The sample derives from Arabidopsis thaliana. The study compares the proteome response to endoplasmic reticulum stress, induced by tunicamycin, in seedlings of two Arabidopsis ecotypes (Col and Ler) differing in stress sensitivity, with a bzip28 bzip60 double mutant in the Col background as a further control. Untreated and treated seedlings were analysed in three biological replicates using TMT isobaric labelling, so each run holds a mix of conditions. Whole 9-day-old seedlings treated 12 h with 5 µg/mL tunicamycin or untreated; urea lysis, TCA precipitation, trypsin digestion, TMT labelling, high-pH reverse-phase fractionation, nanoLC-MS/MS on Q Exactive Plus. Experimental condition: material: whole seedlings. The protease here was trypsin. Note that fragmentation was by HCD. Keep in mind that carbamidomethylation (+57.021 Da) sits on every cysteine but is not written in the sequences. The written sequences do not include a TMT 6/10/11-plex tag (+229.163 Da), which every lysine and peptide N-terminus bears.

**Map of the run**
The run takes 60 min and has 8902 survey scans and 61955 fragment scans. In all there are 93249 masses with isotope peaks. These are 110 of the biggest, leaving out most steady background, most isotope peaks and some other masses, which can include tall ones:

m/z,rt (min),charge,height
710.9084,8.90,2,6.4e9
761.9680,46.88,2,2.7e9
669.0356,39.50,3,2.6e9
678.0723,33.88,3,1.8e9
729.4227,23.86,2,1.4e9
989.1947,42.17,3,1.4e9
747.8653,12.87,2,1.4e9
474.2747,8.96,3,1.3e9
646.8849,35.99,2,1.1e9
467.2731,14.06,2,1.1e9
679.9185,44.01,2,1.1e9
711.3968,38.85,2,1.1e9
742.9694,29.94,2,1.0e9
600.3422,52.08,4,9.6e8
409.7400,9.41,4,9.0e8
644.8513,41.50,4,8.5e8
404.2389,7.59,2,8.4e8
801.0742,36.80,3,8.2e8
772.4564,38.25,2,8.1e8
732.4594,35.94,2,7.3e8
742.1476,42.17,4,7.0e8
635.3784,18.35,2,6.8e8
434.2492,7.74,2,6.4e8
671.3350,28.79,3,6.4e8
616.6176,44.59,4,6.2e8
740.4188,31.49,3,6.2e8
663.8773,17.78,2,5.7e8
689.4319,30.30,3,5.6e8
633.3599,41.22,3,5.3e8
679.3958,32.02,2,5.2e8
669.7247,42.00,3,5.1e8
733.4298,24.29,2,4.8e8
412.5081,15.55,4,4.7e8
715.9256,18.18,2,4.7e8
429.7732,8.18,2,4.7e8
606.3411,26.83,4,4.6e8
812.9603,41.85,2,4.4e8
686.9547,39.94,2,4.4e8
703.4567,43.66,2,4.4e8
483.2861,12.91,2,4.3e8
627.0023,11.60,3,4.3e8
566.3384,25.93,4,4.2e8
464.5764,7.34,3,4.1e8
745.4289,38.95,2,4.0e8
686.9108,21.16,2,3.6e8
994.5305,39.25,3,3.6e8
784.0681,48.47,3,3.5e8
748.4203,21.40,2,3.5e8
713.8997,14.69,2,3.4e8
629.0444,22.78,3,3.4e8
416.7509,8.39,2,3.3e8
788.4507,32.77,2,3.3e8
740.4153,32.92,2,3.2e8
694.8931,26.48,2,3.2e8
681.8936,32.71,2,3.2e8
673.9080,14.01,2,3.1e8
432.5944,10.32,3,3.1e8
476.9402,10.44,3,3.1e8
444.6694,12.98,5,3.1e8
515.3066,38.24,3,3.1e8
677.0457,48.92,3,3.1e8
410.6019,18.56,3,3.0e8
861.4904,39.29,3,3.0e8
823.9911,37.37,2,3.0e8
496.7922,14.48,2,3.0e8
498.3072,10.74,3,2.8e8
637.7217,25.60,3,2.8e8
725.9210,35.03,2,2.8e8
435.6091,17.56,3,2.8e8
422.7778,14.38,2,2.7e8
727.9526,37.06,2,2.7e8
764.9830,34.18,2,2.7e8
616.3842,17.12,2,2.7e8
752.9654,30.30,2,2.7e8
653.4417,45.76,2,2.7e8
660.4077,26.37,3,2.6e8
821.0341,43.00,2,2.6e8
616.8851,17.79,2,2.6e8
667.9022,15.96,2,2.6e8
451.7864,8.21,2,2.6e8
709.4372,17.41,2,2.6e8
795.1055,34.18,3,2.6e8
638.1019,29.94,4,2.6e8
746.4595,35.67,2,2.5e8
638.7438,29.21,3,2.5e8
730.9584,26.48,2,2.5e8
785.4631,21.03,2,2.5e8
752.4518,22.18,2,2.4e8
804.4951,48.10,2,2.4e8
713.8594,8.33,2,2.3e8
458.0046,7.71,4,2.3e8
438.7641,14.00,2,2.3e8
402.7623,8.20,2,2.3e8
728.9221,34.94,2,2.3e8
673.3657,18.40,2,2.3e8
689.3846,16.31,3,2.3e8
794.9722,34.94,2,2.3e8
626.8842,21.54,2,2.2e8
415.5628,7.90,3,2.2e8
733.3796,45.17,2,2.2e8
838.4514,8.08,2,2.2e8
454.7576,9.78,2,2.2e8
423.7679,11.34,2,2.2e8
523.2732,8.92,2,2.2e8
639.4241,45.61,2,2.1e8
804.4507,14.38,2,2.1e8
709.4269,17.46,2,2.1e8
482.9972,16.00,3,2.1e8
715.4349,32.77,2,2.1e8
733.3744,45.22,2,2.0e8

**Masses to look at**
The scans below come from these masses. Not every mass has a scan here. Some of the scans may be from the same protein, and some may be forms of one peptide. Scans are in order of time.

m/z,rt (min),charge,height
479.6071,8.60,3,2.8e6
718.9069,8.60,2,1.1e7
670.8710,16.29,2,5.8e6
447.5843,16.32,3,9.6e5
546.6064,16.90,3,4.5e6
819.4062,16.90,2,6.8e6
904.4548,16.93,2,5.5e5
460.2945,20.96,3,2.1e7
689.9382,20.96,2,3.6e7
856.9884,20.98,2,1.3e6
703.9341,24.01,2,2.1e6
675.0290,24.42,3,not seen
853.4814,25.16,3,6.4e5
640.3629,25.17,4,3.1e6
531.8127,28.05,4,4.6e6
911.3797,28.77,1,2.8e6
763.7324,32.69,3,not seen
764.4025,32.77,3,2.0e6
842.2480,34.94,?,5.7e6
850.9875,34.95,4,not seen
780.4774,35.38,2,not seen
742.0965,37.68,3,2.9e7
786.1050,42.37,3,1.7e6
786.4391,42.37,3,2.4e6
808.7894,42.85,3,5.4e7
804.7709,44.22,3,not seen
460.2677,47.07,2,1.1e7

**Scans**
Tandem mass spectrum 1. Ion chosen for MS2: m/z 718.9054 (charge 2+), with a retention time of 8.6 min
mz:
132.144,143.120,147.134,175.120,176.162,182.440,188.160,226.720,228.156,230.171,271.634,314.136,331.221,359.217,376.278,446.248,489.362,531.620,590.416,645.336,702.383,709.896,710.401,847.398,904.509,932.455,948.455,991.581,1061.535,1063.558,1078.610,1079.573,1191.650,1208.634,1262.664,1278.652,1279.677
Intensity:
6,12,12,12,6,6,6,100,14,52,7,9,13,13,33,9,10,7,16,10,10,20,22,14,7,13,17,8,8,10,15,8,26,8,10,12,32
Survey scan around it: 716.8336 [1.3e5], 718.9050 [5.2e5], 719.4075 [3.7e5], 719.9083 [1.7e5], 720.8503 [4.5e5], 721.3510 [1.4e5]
Potential peptides: {"ESSGQETIK": "90%"}
Protein: Proteasome subunit alpha type-7-B (PAD2, O24616)
Peak labels: whole tag at 230.171; a1 at 331.221; b1 at 359.217; y1 at 376.278; b2 at 446.248; y2 at 489.362; y3 at 590.416; precursor-H2O++ at 709.896; precursor-NH3++ at 710.401; b6 at 847.398; y6 at 904.509; b7 at 948.455; y7 at 991.581; b8 at 1061.535; y8 at 1078.610

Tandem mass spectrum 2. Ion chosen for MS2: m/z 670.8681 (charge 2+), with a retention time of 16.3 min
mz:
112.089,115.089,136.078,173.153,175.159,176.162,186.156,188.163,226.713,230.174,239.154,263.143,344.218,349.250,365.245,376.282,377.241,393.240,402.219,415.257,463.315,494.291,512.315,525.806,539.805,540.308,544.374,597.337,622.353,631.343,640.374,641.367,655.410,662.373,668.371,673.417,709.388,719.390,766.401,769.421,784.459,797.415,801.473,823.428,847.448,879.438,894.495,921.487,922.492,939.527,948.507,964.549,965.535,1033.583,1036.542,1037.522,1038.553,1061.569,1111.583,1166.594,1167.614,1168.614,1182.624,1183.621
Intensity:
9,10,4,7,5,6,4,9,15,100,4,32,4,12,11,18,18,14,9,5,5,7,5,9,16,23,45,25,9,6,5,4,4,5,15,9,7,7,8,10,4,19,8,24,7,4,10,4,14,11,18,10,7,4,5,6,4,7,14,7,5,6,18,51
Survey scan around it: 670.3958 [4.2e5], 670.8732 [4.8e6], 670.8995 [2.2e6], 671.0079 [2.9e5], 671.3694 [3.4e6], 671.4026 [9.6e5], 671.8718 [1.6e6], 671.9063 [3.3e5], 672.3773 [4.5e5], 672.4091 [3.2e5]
Potential peptides: {"YTQSGGVRPF": "99%"}
Protein: Proteasome subunit alpha type-7-B (PAD2, O24616) (or a close relative)
Peak labels: immonium R-NH3 at 112.089; immonium Y at 136.078; whole tag at 230.174; y2 at 263.143; a1 at 365.245; b1 at 393.240; y3-NH3 at 402.219; b2 at 494.291; b8++ at 539.805; b3 at 622.353; precursor-NH3++ at 662.373; b4 at 709.388; y7 at 719.390; b5 at 766.401; b6 at 823.428; y8 at 847.448; a7 at 894.495; b7 at 922.492; y9 at 948.507; b8-NH3 at 1061.569

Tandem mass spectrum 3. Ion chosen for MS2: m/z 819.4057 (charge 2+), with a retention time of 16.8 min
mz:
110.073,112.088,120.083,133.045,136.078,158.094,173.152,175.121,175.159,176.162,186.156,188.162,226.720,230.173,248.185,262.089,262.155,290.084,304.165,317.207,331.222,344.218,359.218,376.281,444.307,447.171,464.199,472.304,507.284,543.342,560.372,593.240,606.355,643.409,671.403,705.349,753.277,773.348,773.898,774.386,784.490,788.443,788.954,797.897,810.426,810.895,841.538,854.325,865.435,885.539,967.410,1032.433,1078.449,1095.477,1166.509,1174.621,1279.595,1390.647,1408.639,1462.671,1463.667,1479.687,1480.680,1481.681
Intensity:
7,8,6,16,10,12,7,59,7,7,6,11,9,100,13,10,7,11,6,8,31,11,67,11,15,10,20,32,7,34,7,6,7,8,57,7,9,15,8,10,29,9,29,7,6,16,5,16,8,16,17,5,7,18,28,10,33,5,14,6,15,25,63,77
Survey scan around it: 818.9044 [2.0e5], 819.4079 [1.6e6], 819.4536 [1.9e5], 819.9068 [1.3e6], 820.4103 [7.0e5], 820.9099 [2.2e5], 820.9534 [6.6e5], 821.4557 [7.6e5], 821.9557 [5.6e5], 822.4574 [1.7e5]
Potential peptides: {"ELAQLTCECER": "99%"}
Protein: Galactokinase (GAL1, Q9SEE5)
Peak labels: immonium R-NH3 at 112.088; immonium C(cam) at 133.045; y1-NH3 at 158.094; y1 at 175.121; whole tag at 230.173; internal TC at 262.089; internal CE at 290.084; y2 at 304.165; a1 at 331.222; b1 at 359.218; a2 at 444.307; y3-NH3 at 447.171; y3 at 464.199; b2 at 472.304; b3 at 543.342; y4 at 593.240; a4 at 643.409; b4 at 671.403; y5 at 753.277; b5 at 784.490; precursor-NH3++ at 810.895; y6 at 854.325; b6 at 885.539; y7 at 967.410; y8-NH3 at 1078.449; y8 at 1095.477; y9 at 1166.509; b8 at 1174.621; y10 at 1279.595

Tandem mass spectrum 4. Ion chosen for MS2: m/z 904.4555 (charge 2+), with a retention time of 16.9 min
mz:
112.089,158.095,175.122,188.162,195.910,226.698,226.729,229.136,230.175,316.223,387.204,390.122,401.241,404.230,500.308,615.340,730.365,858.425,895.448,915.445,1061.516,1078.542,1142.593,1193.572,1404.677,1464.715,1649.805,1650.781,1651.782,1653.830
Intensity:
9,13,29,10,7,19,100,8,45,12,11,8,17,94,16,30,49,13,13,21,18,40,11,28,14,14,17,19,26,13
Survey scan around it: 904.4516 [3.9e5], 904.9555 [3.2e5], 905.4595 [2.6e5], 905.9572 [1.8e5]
Potential peptides: {"NGVDDQGINFDTGAR": "99%"}
Protein: Probable fructokinase-1 (At2g31390, Q9SID0)
Peak labels: immonium R-NH3 at 112.089; y1-NH3 at 158.095; y1 at 175.122; y2-NH3 at 229.136; whole tag at 230.175; a1 at 316.223; y4-NH3 at 387.204; b2 at 401.241; y4 at 404.230; b3 at 500.308; b4 at 615.340; b5 at 730.365; b6 at 858.425; precursor-H2O++ at 895.448; b7 at 915.445; y10-NH3 at 1061.516; y10 at 1078.542; b9 at 1142.593; y11 at 1193.572; b11 at 1404.677; y14 at 1464.715

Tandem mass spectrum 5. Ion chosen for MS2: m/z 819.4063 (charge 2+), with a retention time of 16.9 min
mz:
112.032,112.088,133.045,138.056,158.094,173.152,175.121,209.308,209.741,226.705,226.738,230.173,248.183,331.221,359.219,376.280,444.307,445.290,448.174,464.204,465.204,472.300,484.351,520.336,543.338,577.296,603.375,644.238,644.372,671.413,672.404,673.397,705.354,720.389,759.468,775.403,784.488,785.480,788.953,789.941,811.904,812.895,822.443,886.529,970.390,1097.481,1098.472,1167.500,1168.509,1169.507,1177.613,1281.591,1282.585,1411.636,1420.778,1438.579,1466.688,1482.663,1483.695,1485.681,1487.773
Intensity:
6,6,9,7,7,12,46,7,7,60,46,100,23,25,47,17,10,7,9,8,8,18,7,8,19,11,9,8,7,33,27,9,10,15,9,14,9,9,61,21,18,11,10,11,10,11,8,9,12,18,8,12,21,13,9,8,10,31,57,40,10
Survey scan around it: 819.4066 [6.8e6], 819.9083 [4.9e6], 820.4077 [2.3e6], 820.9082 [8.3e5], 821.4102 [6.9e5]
Same precursor as scan 3 and at about the same time. Shared peaks include that scan's b1, b2, b3, b4, b5, y1 and y3.
Potential peptides: {"ELAQLTCECER": "99%"}
Protein: Galactokinase (GAL1, Q9SEE5)
Peak labels: immonium R-NH3 at 112.088; immonium C(cam) at 133.045; y1-NH3 at 158.094; y1 at 175.121; whole tag at 230.173; a1 at 331.221; b1 at 359.219; a2 at 444.307; y3 at 464.204; b2 at 472.300; b3 at 543.338; b4 at 671.413; b5 at 784.488

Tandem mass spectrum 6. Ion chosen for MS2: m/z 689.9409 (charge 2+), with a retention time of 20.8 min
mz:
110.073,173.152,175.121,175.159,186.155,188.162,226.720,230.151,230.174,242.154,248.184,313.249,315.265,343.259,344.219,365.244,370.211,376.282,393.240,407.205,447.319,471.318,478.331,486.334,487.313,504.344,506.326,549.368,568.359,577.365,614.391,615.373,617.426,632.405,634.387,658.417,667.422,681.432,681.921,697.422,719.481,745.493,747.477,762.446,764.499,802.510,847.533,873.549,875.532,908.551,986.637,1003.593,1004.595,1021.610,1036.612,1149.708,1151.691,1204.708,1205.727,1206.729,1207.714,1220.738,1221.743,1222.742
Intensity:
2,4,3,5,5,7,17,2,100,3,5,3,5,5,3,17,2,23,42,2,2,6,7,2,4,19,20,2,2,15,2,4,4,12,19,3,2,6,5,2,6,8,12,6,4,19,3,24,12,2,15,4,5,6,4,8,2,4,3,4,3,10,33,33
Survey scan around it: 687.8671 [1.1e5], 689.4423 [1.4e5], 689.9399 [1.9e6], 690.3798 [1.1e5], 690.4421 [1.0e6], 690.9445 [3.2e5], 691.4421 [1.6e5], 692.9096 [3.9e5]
Potential peptides: {"YIAGLQQK": "99%"}
Protein: Proteasome subunit alpha type-7-B (PAD2, O24616) (or a close relative)
Peak labels: whole tag at 230.174; internal LQ at 242.154; a1 at 365.244; internal LQQ at 370.211; y1 at 376.282; b1 at 393.240; a2 at 478.331; y2-H2O at 486.334; y2-NH3 at 487.313; y2 at 504.344; b2 at 506.326; a3 at 549.368; b3 at 577.365; y3-H2O at 614.391; y3-NH3 at 615.373; y3 at 632.405; b4 at 634.387; precursor-NH3++ at 681.432; a5 at 719.481; y4 at 745.493; b5 at 747.477; y5 at 802.510; a6 at 847.533; y6 at 873.549; b6 at 875.532; y7 at 986.637; b7 at 1003.593; b7 isotope at 1004.595

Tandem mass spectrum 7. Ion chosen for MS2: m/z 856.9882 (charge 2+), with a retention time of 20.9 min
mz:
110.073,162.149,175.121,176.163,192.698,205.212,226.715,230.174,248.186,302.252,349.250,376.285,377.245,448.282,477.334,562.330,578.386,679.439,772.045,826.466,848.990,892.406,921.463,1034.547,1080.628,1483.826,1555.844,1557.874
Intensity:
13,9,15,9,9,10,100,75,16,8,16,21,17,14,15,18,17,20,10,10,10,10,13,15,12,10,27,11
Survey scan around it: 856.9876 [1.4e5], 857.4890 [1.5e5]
Potential peptides: {"FANACGAITTTK": "99%"}
Protein: Probable fructokinase-1 (At2g31390, Q9SID0) (or a close relative)
Peak labels: whole tag at 230.174; a1 at 349.250; y1 at 376.285; b1 at 377.245; b2 at 448.282; y2 at 477.334; b3 at 562.330; y3 at 578.386; y4 at 679.439; b7 at 921.463; b8 at 1034.547; y8 at 1080.628

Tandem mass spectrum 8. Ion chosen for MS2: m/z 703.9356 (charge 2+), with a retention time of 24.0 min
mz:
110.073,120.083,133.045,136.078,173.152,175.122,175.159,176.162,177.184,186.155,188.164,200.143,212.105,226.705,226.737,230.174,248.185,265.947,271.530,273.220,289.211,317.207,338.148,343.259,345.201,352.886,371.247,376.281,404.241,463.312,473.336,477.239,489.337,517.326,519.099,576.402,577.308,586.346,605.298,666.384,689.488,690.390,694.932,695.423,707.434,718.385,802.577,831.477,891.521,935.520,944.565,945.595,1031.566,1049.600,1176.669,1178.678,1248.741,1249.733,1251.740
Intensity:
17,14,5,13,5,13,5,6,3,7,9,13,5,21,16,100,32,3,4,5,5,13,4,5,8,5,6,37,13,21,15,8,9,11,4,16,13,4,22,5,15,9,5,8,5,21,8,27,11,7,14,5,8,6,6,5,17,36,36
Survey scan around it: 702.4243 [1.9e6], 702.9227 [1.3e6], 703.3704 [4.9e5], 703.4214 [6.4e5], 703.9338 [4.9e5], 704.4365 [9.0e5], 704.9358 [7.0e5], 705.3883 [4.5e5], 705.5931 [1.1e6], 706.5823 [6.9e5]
Potential peptides: {"SCQLLLSK": "99%"}
Protein: Hexosyltransferase GAUT11 (GAUT11, Q949Q1)
Peak labels: immonium C(cam) at 133.045; whole tag at 230.174; a1 at 289.211; b1 at 317.207; y1 at 376.281; y2 at 463.312; b2 at 477.239; y3 at 576.402; a3 at 577.308; b3 at 605.298; y4 at 689.488; a4 at 690.390; precursor-H2O++ at 694.932; precursor-NH3++ at 695.423; b4 at 718.385; y5 at 802.577; b5 at 831.477; b6 at 944.565

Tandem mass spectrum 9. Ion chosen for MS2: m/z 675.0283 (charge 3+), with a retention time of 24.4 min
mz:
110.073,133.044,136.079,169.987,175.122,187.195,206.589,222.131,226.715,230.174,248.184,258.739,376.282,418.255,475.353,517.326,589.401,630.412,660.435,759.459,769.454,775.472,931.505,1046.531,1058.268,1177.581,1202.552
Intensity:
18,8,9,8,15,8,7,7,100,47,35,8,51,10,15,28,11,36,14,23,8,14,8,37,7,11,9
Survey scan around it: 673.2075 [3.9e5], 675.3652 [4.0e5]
Potential peptides: {"TSVLEGDDMADANVK": "99%"}
Protein: ABC transporter F family member 4 (ABCF4, Q9M1H3)
Peak labels: whole tag at 230.174; y1 at 376.282; b2 at 418.255; y2 at 475.353; b3 at 517.326; y3 at 589.401; b4 at 630.412; y4 at 660.435; b5 at 759.459; y5 at 775.472; b7 at 931.505; b8 at 1046.531; b9 at 1177.581

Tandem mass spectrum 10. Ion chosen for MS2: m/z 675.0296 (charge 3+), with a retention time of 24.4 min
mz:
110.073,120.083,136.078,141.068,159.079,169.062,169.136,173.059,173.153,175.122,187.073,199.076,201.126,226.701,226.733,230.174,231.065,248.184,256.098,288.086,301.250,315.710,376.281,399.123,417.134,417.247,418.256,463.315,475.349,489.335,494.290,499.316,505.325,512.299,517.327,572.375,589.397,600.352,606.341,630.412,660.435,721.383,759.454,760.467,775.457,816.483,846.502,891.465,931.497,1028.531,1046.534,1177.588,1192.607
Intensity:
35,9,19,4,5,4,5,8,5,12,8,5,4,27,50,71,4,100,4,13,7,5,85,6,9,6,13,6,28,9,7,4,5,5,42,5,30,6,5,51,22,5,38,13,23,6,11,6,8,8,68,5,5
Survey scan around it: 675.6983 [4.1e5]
The same precursor as scan 9 and at about the same time. Recurring here: that scan's b7, b8, b9, y1, y2, y3, y4 and y5.
Potential peptides: {"TSVLEGDDMADANVK": "99%"}
Protein: ABC transporter F family member 4 (ABCF4, Q9M1H3)
Peak labels: internal EG-CO at 159.079; internal EG-H2O at 169.062; internal GD at 173.059; internal EG at 187.073; whole tag at 230.174; internal DD at 231.065; internal GDD at 288.086; y1 at 376.281; internal EGDD at 417.134; b2 at 418.256; y2 at 475.349; a3 at 489.335; b3-H2O at 499.316; b3 at 517.327; y3-NH3 at 572.375; y3 at 589.397; b4 at 630.412; y4 at 660.435; b5 at 759.454; b5 isotope at 760.467; y5 at 775.457; b6 at 816.483; y6 at 846.502; b7 at 931.497; b8-H2O at 1028.531; b8 at 1046.534; b9 at 1177.588

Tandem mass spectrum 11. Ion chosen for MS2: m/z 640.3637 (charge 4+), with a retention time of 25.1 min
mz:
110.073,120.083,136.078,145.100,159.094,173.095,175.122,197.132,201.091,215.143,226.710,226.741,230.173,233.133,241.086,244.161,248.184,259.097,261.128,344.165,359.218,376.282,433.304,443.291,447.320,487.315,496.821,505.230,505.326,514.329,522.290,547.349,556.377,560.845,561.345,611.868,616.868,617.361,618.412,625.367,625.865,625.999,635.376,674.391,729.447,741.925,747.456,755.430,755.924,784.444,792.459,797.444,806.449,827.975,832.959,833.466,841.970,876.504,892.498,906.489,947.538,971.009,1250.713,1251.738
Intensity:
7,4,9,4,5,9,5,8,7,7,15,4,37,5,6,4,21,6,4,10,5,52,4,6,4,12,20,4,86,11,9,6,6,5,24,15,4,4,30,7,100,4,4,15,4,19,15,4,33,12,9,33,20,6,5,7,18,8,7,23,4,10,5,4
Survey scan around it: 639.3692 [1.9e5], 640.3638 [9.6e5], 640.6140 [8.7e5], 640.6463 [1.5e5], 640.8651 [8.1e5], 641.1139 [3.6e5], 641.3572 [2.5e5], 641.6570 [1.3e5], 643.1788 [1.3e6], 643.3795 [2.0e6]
Potential peptides: {"EYLKEEPYTAEEIEK": "99%"}
Protein: Galactokinase (GAL1, Q9SEE5)
Peak labels: immonium Y at 136.078; internal TA-CO at 145.100; internal TA at 173.095; internal AE at 201.091; whole tag at 230.173; internal PY-CO at 233.133; internal EE-H2O at 241.086; y2-H2O++ at 244.161; internal EE at 259.097; internal PY at 261.128; b1 at 359.218; y1 at 376.282; y2-H2O at 487.315; b4++ at 496.821; y2 at 505.326; b5++ at 561.345; b3-H2O at 617.361; y3 at 618.412; b6++ at 625.865; b3 at 635.376; b7++ at 674.391; y4-H2O at 729.447; y4 at 747.456; b8++ at 755.924; b9-H2O++ at 797.444; b9++ at 806.449; b10-H2O++ at 832.959; b10-H2O++ isotope at 833.466; b10++ at 841.970; y5 at 876.504; b11++ at 906.489; y6 at 947.538; b12++ at 971.009; b6 at 1250.713

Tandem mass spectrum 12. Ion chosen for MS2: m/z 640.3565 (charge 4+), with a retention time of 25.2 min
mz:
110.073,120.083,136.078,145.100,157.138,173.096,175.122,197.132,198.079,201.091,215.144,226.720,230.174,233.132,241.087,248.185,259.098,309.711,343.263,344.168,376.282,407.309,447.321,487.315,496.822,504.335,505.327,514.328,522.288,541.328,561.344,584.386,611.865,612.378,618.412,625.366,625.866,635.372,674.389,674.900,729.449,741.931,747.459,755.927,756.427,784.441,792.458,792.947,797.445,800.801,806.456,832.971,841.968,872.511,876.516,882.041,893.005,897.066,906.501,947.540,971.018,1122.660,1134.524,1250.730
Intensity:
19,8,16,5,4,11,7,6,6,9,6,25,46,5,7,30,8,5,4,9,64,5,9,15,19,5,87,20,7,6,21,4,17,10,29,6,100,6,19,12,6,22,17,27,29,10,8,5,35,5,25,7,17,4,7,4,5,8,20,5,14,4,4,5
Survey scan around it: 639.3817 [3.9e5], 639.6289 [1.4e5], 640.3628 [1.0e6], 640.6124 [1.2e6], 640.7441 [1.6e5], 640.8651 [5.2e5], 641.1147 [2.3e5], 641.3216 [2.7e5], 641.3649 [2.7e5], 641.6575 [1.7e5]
Same precursor as scan 11 and at about the same time. The peaks in common include that scan's b11++, b12++, y1, y2, y3, y4, y5 and y6.
Potential peptides: {"EYLKEEPYTAEEIEK": "99%"}
Protein: Galactokinase (GAL1, Q9SEE5)
Peak labels: immonium Y at 136.078; internal TA-CO at 145.100; internal TA at 173.096; internal AE at 201.091; whole tag at 230.174; internal EE-H2O at 241.087; internal EE at 259.098; y3++ at 309.711; y1 at 376.282; y2-H2O at 487.315; b4++ at 496.822; y2 at 505.327; b2 at 522.288; b5++ at 561.344; y3 at 618.412; b6++ at 625.866; b3 at 635.372; b7++ at 674.389; b7++ isotope at 674.900; y4-H2O at 729.449; y4 at 747.459; b8++ at 755.927; b8++ isotope at 756.427; b9-H2O++ at 797.445; b9++ at 806.456; b10-H2O++ at 832.971; b10++ at 841.968; y5 at 876.516; b11++ at 906.501; y6 at 947.540; b12++ at 971.018; b6 at 1250.730

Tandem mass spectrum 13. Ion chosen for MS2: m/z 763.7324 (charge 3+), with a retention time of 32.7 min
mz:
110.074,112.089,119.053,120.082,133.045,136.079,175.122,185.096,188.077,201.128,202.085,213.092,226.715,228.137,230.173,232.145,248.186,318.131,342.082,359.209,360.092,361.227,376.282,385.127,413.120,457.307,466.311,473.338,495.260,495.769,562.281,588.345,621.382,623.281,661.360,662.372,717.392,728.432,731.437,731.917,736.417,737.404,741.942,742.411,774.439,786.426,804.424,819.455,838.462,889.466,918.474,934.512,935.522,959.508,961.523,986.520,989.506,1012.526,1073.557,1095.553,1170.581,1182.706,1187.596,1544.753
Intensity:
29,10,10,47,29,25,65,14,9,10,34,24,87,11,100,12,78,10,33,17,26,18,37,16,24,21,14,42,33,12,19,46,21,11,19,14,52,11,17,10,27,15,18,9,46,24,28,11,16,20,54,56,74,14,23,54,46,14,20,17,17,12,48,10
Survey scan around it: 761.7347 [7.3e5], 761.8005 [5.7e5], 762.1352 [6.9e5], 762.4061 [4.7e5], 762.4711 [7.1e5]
Potential peptides: {"GLGMESNAINSPDLVNICR": "99%"}
Protein: Protein HASTY 1 (HST1, Q0WP44)
Peak labels: immonium R-NH3 at 112.089; immonium C(cam) at 133.045; y1 at 175.122; whole tag at 230.173; y2-NH3 at 318.131; b3 at 457.307; y4 at 562.281; b4 at 588.345; y5 at 661.360; y5 isotope at 662.372; b5 at 717.392; y6 at 774.439; b6 at 804.424; y7 at 889.466; b7 at 918.474; a8 at 961.523; y8 at 986.520; b8 at 989.506; y9 at 1073.557; y10-NH3 at 1170.581; y10 at 1187.596

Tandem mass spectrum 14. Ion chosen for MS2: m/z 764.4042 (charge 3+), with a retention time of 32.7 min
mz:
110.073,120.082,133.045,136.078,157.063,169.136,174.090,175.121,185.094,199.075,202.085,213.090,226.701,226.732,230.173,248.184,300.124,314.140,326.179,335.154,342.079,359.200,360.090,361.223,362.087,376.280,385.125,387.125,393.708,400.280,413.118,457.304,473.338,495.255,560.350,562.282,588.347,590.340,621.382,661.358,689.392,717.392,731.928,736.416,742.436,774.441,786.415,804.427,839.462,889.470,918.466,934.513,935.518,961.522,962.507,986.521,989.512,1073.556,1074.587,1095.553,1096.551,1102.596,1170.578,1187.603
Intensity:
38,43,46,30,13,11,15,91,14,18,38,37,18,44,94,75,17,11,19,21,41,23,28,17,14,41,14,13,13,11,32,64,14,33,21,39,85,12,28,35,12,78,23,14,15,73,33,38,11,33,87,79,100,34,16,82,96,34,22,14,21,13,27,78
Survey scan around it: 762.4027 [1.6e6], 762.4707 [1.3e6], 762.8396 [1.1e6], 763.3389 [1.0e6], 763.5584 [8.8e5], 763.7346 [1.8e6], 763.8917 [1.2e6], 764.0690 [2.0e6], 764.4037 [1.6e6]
Potential peptides: {"GLGMESNAINSPDLVNICR selected as M+2": "99%"}
Protein: Protein HASTY 1 (HST1, Q0WP44)
Peak labels: immonium C(cam) at 133.045; internal SN-CO at 174.090; y1 at 175.121; internal SP at 185.094; internal SN at 202.085; internal PD at 213.090; whole tag at 230.173; internal SPD at 300.124; internal PDL at 326.179; y2 at 335.154; b2 at 400.280; b3 at 457.304; a4 at 560.350; y4 at 562.282; b4 at 588.347; y5 at 661.358; a5 at 689.392; b5 at 717.392; y6 at 774.441; b6-H2O at 786.415; b6 at 804.427; y7 at 889.470; b7 at 918.466; a8 at 961.522; y8 at 986.521; b8 at 989.512; y9 at 1073.556; a9 at 1074.587; b9 at 1102.596; y10-NH3 at 1170.578; y10 at 1187.603

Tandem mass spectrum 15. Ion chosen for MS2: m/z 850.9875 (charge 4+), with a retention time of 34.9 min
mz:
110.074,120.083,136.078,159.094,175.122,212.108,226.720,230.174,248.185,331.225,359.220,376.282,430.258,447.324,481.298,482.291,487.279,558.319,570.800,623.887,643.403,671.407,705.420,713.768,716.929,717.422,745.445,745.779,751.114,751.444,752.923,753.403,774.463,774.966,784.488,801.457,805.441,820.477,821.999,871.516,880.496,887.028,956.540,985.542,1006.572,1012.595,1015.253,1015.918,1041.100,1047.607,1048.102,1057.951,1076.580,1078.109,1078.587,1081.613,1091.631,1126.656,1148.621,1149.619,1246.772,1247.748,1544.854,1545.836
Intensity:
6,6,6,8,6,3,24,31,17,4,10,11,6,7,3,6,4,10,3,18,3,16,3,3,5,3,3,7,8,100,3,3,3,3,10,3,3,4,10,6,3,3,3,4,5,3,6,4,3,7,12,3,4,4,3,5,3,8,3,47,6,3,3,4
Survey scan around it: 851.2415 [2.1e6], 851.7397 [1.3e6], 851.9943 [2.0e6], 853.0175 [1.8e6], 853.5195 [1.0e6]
Potential peptides: {"EAGALLSYDPNLREPLWPSKEEAK": "99%"}
Protein: Probable fructokinase-1 (At2g31390, Q9SID0)
Peak labels: immonium Y at 136.078; immonium W at 159.094; internal PN at 212.108; whole tag at 230.174; a1 at 331.225; b1 at 359.220; y1 at 376.282; b2 at 430.258; y2 at 447.324; internal PNLR at 481.298; b3 at 487.279; b4 at 558.319; y7++ at 623.887; a5 at 643.403; b5 at 671.407; y4 at 705.420; y8++ at 716.929; y8++ isotope at 717.422; y15+++ at 751.444; b6 at 784.488; y10++ at 821.999; b7 at 871.516; b22+++ at 985.542; y13-NH3++ at 1012.595; b17++ at 1078.109; y15++ at 1126.656; b9 at 1149.619; y7 at 1246.772

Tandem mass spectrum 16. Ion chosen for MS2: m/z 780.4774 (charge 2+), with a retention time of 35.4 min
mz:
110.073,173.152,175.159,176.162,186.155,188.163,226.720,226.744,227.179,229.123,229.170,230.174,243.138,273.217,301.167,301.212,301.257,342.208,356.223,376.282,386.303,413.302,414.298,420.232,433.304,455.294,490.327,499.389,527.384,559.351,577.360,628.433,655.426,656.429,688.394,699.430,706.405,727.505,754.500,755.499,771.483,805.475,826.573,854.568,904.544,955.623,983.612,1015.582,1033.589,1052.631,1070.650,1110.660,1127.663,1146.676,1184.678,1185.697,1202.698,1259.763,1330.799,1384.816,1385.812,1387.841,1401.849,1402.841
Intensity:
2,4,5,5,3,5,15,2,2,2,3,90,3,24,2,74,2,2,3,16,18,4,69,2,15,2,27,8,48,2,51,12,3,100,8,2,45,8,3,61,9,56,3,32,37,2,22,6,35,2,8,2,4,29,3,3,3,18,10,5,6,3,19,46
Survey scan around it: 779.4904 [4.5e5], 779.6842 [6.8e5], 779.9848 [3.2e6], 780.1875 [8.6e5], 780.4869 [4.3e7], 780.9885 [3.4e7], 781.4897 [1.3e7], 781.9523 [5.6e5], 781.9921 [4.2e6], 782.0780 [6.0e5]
Potential peptides: {"ALLEVVESGGK": "90%"}
Protein: Proteasome subunit alpha type-7-B (PAD2, O24616) (or a close relative)
Peak labels: internal LL at 227.179; internal EV at 229.123; whole tag at 230.174; internal LE at 243.138; a1 at 273.217; b1 at 301.212; internal LEV at 342.208; internal LLE at 356.223; y1 at 376.282; a2 at 386.303; b2 at 414.298; y2 at 433.304; internal LLEV at 455.294; y3 at 490.327; a3 at 499.389; b3 at 527.384; y4-H2O at 559.351; y4 at 577.360; a4 at 628.433; b4 at 656.429; y5-H2O at 688.394; y5 at 706.405; a5 at 727.505; b5 at 755.499; precursor-H2O++ at 771.483; y6 at 805.475; a6 at 826.573; b6 at 854.568; y7 at 904.544; a7 at 955.623; b7 at 983.612; y8-H2O at 1015.582; y8 at 1033.589; b8-H2O at 1052.631; b8 at 1070.650; b9 at 1127.663; y9 at 1146.676; y10 at 1259.763

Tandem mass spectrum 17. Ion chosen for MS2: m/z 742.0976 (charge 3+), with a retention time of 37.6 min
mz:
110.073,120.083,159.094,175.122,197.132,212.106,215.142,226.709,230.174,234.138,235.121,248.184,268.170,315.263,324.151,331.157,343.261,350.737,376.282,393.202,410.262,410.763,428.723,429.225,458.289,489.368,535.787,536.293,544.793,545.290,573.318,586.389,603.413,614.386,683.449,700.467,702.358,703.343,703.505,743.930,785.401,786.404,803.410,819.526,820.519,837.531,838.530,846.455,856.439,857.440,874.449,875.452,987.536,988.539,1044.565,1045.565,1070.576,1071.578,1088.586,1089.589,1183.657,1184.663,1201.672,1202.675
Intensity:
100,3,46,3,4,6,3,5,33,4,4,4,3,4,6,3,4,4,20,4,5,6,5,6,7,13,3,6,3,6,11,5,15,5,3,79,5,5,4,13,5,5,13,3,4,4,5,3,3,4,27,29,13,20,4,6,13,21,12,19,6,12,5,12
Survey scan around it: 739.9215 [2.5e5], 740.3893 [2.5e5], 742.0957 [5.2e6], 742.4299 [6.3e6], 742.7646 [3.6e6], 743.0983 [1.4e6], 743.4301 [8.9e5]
Potential peptides: {"IDDETALTLWHPNLK": "99%"}
Protein: Probable fructokinase-1 (At2g31390, Q9SID0)
Peak labels: immonium H at 110.073; immonium W at 159.094; internal LT-H2O at 197.132; internal PN at 212.106; internal LT at 215.142; whole tag at 230.174; internal HP at 235.121; a1 at 315.263; internal WH at 324.151; b1 at 343.261; y4++ at 350.737; y1 at 376.282; b2 at 458.289; y2 at 489.368; b3 at 573.318; y3-NH3 at 586.389; y3 at 603.413; y4 at 700.467; b4 at 702.358; b5-H2O at 785.401; b5 at 803.410; y5 at 837.531; a6 at 846.455; b6-H2O at 856.439; b6 at 874.449; b6 isotope at 875.452; b7 at 987.536; b8-H2O at 1070.576; b8 at 1088.586; b9-H2O at 1183.657; b9 at 1201.672

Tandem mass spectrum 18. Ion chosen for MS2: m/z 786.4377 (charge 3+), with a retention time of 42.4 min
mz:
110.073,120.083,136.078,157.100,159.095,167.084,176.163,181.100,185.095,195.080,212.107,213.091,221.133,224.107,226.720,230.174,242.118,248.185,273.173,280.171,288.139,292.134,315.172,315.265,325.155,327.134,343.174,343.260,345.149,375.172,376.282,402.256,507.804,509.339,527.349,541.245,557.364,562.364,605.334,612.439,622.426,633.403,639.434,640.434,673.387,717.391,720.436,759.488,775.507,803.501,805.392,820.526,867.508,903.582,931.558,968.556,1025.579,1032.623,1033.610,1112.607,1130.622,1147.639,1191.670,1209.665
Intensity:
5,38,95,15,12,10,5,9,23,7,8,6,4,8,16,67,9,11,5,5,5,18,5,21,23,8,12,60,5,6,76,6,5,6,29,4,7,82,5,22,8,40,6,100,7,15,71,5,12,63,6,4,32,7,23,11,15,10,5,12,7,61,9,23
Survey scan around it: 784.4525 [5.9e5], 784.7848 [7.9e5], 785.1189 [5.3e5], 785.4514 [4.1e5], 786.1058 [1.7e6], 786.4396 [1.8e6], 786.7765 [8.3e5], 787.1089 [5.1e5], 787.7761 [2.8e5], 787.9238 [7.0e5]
Potential peptides: {"LPSLYQTDPSGTFSAWK selected as M+1": "99%"}
Protein: Proteasome subunit alpha type-7-B (PAD2, O24616)
Peak labels: immonium F at 120.083; immonium Y at 136.078; internal PS-CO at 157.100; immonium W at 159.095; internal PS-H2O at 167.084; internal PS at 185.095; internal DP at 213.091; internal PSG-H2O at 224.107; whole tag at 230.174; internal PSG at 242.118; y2-NH3++ at 273.173; internal YQ at 292.134; a1 at 315.265; internal QTD-H2O at 327.134; b1 at 343.260; internal QTD at 345.149; y1 at 376.282; b3-H2O at 509.339; b3 at 527.349; y2 at 562.364; y9++ at 605.334; a4 at 612.439; b4-H2O at 622.426; y3 at 633.403; b4 at 640.434; y4 at 720.436; a5 at 775.507; b5 at 803.501; y5 at 867.508; b6 at 931.558; y6 at 968.556; y7 at 1025.579; y8 at 1112.607; b8-NH3 at 1130.622; b8 at 1147.639; y9 at 1209.665

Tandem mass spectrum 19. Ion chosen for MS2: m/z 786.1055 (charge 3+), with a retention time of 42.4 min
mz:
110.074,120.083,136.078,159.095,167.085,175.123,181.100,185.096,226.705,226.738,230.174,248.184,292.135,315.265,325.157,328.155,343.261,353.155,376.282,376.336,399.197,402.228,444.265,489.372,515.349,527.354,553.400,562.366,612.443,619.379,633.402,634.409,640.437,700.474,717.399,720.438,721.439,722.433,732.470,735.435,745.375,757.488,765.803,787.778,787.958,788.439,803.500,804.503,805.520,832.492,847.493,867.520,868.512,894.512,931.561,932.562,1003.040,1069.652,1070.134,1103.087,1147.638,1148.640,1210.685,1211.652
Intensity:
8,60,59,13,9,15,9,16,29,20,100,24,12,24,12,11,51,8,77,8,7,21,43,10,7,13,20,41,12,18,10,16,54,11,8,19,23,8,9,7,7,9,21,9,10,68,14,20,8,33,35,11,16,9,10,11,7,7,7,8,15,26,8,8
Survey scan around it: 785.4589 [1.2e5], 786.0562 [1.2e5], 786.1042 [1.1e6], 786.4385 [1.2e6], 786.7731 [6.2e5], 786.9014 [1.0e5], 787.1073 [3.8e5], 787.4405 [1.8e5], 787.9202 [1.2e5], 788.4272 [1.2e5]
Potential peptides: {"LPSLYQTDPSGTFSAWK": "99%"}
Protein: Proteasome subunit alpha type-7-B (PAD2, O24616)
Peak labels: immonium F at 120.083; immonium Y at 136.078; immonium W at 159.095; whole tag at 230.174; a1 at 315.265; b1 at 343.261; y1 at 376.282; b3 at 527.354; y2 at 562.366; a4 at 612.443; y3 at 633.402; b4 at 640.437; y4 at 720.438; b5 at 803.500; y5 at 867.520; b6 at 931.561; b6 isotope at 932.562; b8 at 1147.638

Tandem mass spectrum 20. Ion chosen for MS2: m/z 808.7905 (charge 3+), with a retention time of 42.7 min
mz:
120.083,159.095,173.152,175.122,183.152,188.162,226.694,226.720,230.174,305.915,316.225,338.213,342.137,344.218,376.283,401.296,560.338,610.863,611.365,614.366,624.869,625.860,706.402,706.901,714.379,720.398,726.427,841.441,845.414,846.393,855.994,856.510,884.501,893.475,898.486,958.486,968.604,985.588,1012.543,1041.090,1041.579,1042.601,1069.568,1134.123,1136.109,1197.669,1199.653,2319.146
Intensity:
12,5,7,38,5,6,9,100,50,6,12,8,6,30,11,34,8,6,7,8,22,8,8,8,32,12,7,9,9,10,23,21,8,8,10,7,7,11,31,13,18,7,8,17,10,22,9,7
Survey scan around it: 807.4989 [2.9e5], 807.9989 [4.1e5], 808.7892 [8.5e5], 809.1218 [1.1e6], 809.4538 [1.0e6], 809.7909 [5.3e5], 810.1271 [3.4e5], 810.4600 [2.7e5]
Potential peptides: {"NPSADMLLRPDELNLDLIR": "99%"}
Protein: Probable fructokinase-1 (At2g31390, Q9SID0)
Peak labels: y1 at 175.122; whole tag at 230.174; a1 at 316.225; internal PDE at 342.137; b1 at 344.218; y3 at 401.296; b9++ at 614.366; b5 at 714.379; b11++ at 720.398; y6-NH3 at 726.427; b13++ at 841.441; b6 at 845.414; y14++ at 855.994; y14++ isotope at 856.510; b14++ at 898.486; b7 at 958.486; y8 at 985.588; b16++ at 1012.543; y18++ at 1041.090; y18++ isotope at 1041.579; y10 at 1197.669

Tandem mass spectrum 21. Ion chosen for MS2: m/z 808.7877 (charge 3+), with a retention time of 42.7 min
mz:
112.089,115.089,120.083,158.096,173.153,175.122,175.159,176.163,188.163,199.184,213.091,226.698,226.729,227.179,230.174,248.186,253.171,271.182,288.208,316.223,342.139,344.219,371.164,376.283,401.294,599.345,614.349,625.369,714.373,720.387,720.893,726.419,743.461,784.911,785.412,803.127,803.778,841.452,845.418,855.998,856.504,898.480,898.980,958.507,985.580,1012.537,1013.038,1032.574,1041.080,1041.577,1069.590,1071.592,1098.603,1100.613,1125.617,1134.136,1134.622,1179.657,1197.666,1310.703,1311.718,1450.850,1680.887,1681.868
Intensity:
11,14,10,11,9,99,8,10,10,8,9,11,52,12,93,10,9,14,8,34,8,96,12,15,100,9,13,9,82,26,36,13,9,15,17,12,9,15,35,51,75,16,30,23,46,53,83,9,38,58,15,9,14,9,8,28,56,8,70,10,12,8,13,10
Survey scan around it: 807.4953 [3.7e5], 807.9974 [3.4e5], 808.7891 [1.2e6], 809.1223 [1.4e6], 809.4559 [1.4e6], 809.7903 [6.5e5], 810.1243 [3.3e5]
The same precursor as scan 20 and at about the same time. Shared peaks include that scan's b14++, b16++, y1, y3, y8, y10, y14++ and y18++.
Potential peptides: {"NPSADMLLRPDELNLDLIR": "99%"}
Protein: Probable fructokinase-1 (At2g31390, Q9SID0)
Peak labels: immonium R-NH3 at 112.089; y1-NH3 at 158.096; y1 at 175.122; internal LL-CO at 199.184; internal PD at 213.091; internal LL at 227.179; whole tag at 230.174; y2-NH3 at 271.182; y2 at 288.208; a1 at 316.223; internal PDE at 342.139; b1 at 344.219; internal PSAD at 371.164; y3 at 401.294; b4 at 599.345; b9++ at 614.349; b5 at 714.373; b11++ at 720.387; b11++ isotope at 720.893; y6-NH3 at 726.419; y6 at 743.461; b12++ at 784.911; b12++ isotope at 785.412; b13++ at 841.452; b6 at 845.418; y14++ at 855.998; y14++ isotope at 856.504; b14++ at 898.480; b14++ isotope at 898.980; b7 at 958.507; y8 at 985.580; b16++ at 1012.537; b16++ isotope at 1013.038; y18-NH3++ at 1032.574; y18++ at 1041.080; y18++ isotope at 1041.577; b8 at 1071.592; y9 at 1100.613; b18++ at 1125.617; y10-H2O at 1179.657; y10 at 1197.666

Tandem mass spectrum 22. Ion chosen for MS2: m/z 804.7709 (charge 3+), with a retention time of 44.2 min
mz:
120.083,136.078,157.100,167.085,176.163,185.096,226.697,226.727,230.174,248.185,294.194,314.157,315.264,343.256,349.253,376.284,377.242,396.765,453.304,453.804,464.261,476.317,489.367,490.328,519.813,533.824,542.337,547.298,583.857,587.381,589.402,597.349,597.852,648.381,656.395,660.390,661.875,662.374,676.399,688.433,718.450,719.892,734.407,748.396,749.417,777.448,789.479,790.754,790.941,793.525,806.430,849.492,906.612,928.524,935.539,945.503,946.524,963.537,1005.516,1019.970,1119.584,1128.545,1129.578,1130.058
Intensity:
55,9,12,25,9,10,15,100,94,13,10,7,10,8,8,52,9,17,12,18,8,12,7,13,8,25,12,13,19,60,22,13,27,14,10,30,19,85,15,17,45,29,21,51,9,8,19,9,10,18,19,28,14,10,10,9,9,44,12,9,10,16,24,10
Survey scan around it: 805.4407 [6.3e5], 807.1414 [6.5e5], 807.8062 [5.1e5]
Potential peptides: {"FVIEMNPSFISDDTPNK": "99%"}
Protein: DNA replication licensing factor MCM6 (MCM6, F4KAB8)
Peak labels: immonium F at 120.083; whole tag at 230.174; y3++ at 294.194; a1 at 349.253; y1 at 376.284; b1 at 377.242; b2 at 476.317; y2 at 490.328; y3 at 587.381; b3 at 589.402; y4 at 688.433; b4 at 718.450; b5 at 849.492; a6 at 935.539; b6-NH3 at 946.524; b6 at 963.537; y7 at 1005.516

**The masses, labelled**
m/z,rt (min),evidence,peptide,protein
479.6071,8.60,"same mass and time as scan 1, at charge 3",ESSGQETIK,PAD2
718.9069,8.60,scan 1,ESSGQETIK,PAD2
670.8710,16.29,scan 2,YTQSGGVRPF,PAD2 (or a close relative)
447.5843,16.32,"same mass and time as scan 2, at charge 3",YTQSGGVRPF,PAD2 (or a close relative)
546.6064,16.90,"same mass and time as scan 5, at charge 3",ELAQLTCECER,GAL1
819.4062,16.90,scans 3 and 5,ELAQLTCECER,GAL1
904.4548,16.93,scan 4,NGVDDQGINFDTGAR,At2g31390
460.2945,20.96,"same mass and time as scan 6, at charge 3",YIAGLQQK,PAD2 (or a close relative)
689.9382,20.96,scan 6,YIAGLQQK,PAD2 (or a close relative)
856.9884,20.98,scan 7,FANACGAITTTK,At2g31390 (or a close relative)
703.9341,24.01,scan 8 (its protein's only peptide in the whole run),SCQLLLSK,GAUT11 (rests on one peptide)
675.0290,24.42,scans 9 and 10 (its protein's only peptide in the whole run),TSVLEGDDMADANVK,ABCF4 (rests on one peptide)
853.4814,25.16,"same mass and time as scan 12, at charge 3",EYLKEEPYTAEEIEK,GAL1
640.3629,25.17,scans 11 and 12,EYLKEEPYTAEEIEK,GAL1
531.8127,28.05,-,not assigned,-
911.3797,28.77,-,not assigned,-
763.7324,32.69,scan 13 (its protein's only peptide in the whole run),GLGMESNAINSPDLVNICR,HST1 (rests on one peptide)
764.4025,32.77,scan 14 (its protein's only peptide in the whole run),GLGMESNAINSPDLVNICR selected as M+2,HST1 (rests on one peptide)
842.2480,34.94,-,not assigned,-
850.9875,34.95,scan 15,EAGALLSYDPNLREPLWPSKEEAK,At2g31390
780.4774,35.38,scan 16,ALLEVVESGGK,PAD2 (or a close relative)
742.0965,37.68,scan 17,IDDETALTLWHPNLK,At2g31390
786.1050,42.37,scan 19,LPSLYQTDPSGTFSAWK,PAD2
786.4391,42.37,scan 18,LPSLYQTDPSGTFSAWK selected as M+1,PAD2
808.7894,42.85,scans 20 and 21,NPSADMLLRPDELNLDLIR,At2g31390
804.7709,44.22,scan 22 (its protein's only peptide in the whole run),FVIEMNPSFISDDTPNK,MCM6 (rests on one peptide)
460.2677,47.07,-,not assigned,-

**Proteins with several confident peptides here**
- Scans 1, 2, 6, 16, 18 and 19: 5 peptides of Proteasome subunit alpha type-7-B (PAD2, O24616). These scans cover residues 111-128, 143-159, 180-188 and 193-203 of its 250 residues. 3 of the peptides could also come from a close relative.
- Scans 3, 5, 11 and 12: 2 peptides of Galactokinase (GAL1, Q9SEE5). These scans cover residues 190-200 and 319-333 of its 496 residues.
- Scans 4, 7, 15, 17, 20 and 21: 5 peptides of Probable fructokinase-1 (At2g31390, Q9SID0). These scans cover residues 79-93, 114-132, 162-185, 214-228 and 294-305 of its 325 residues. 1 of the peptides could also come from a close relative.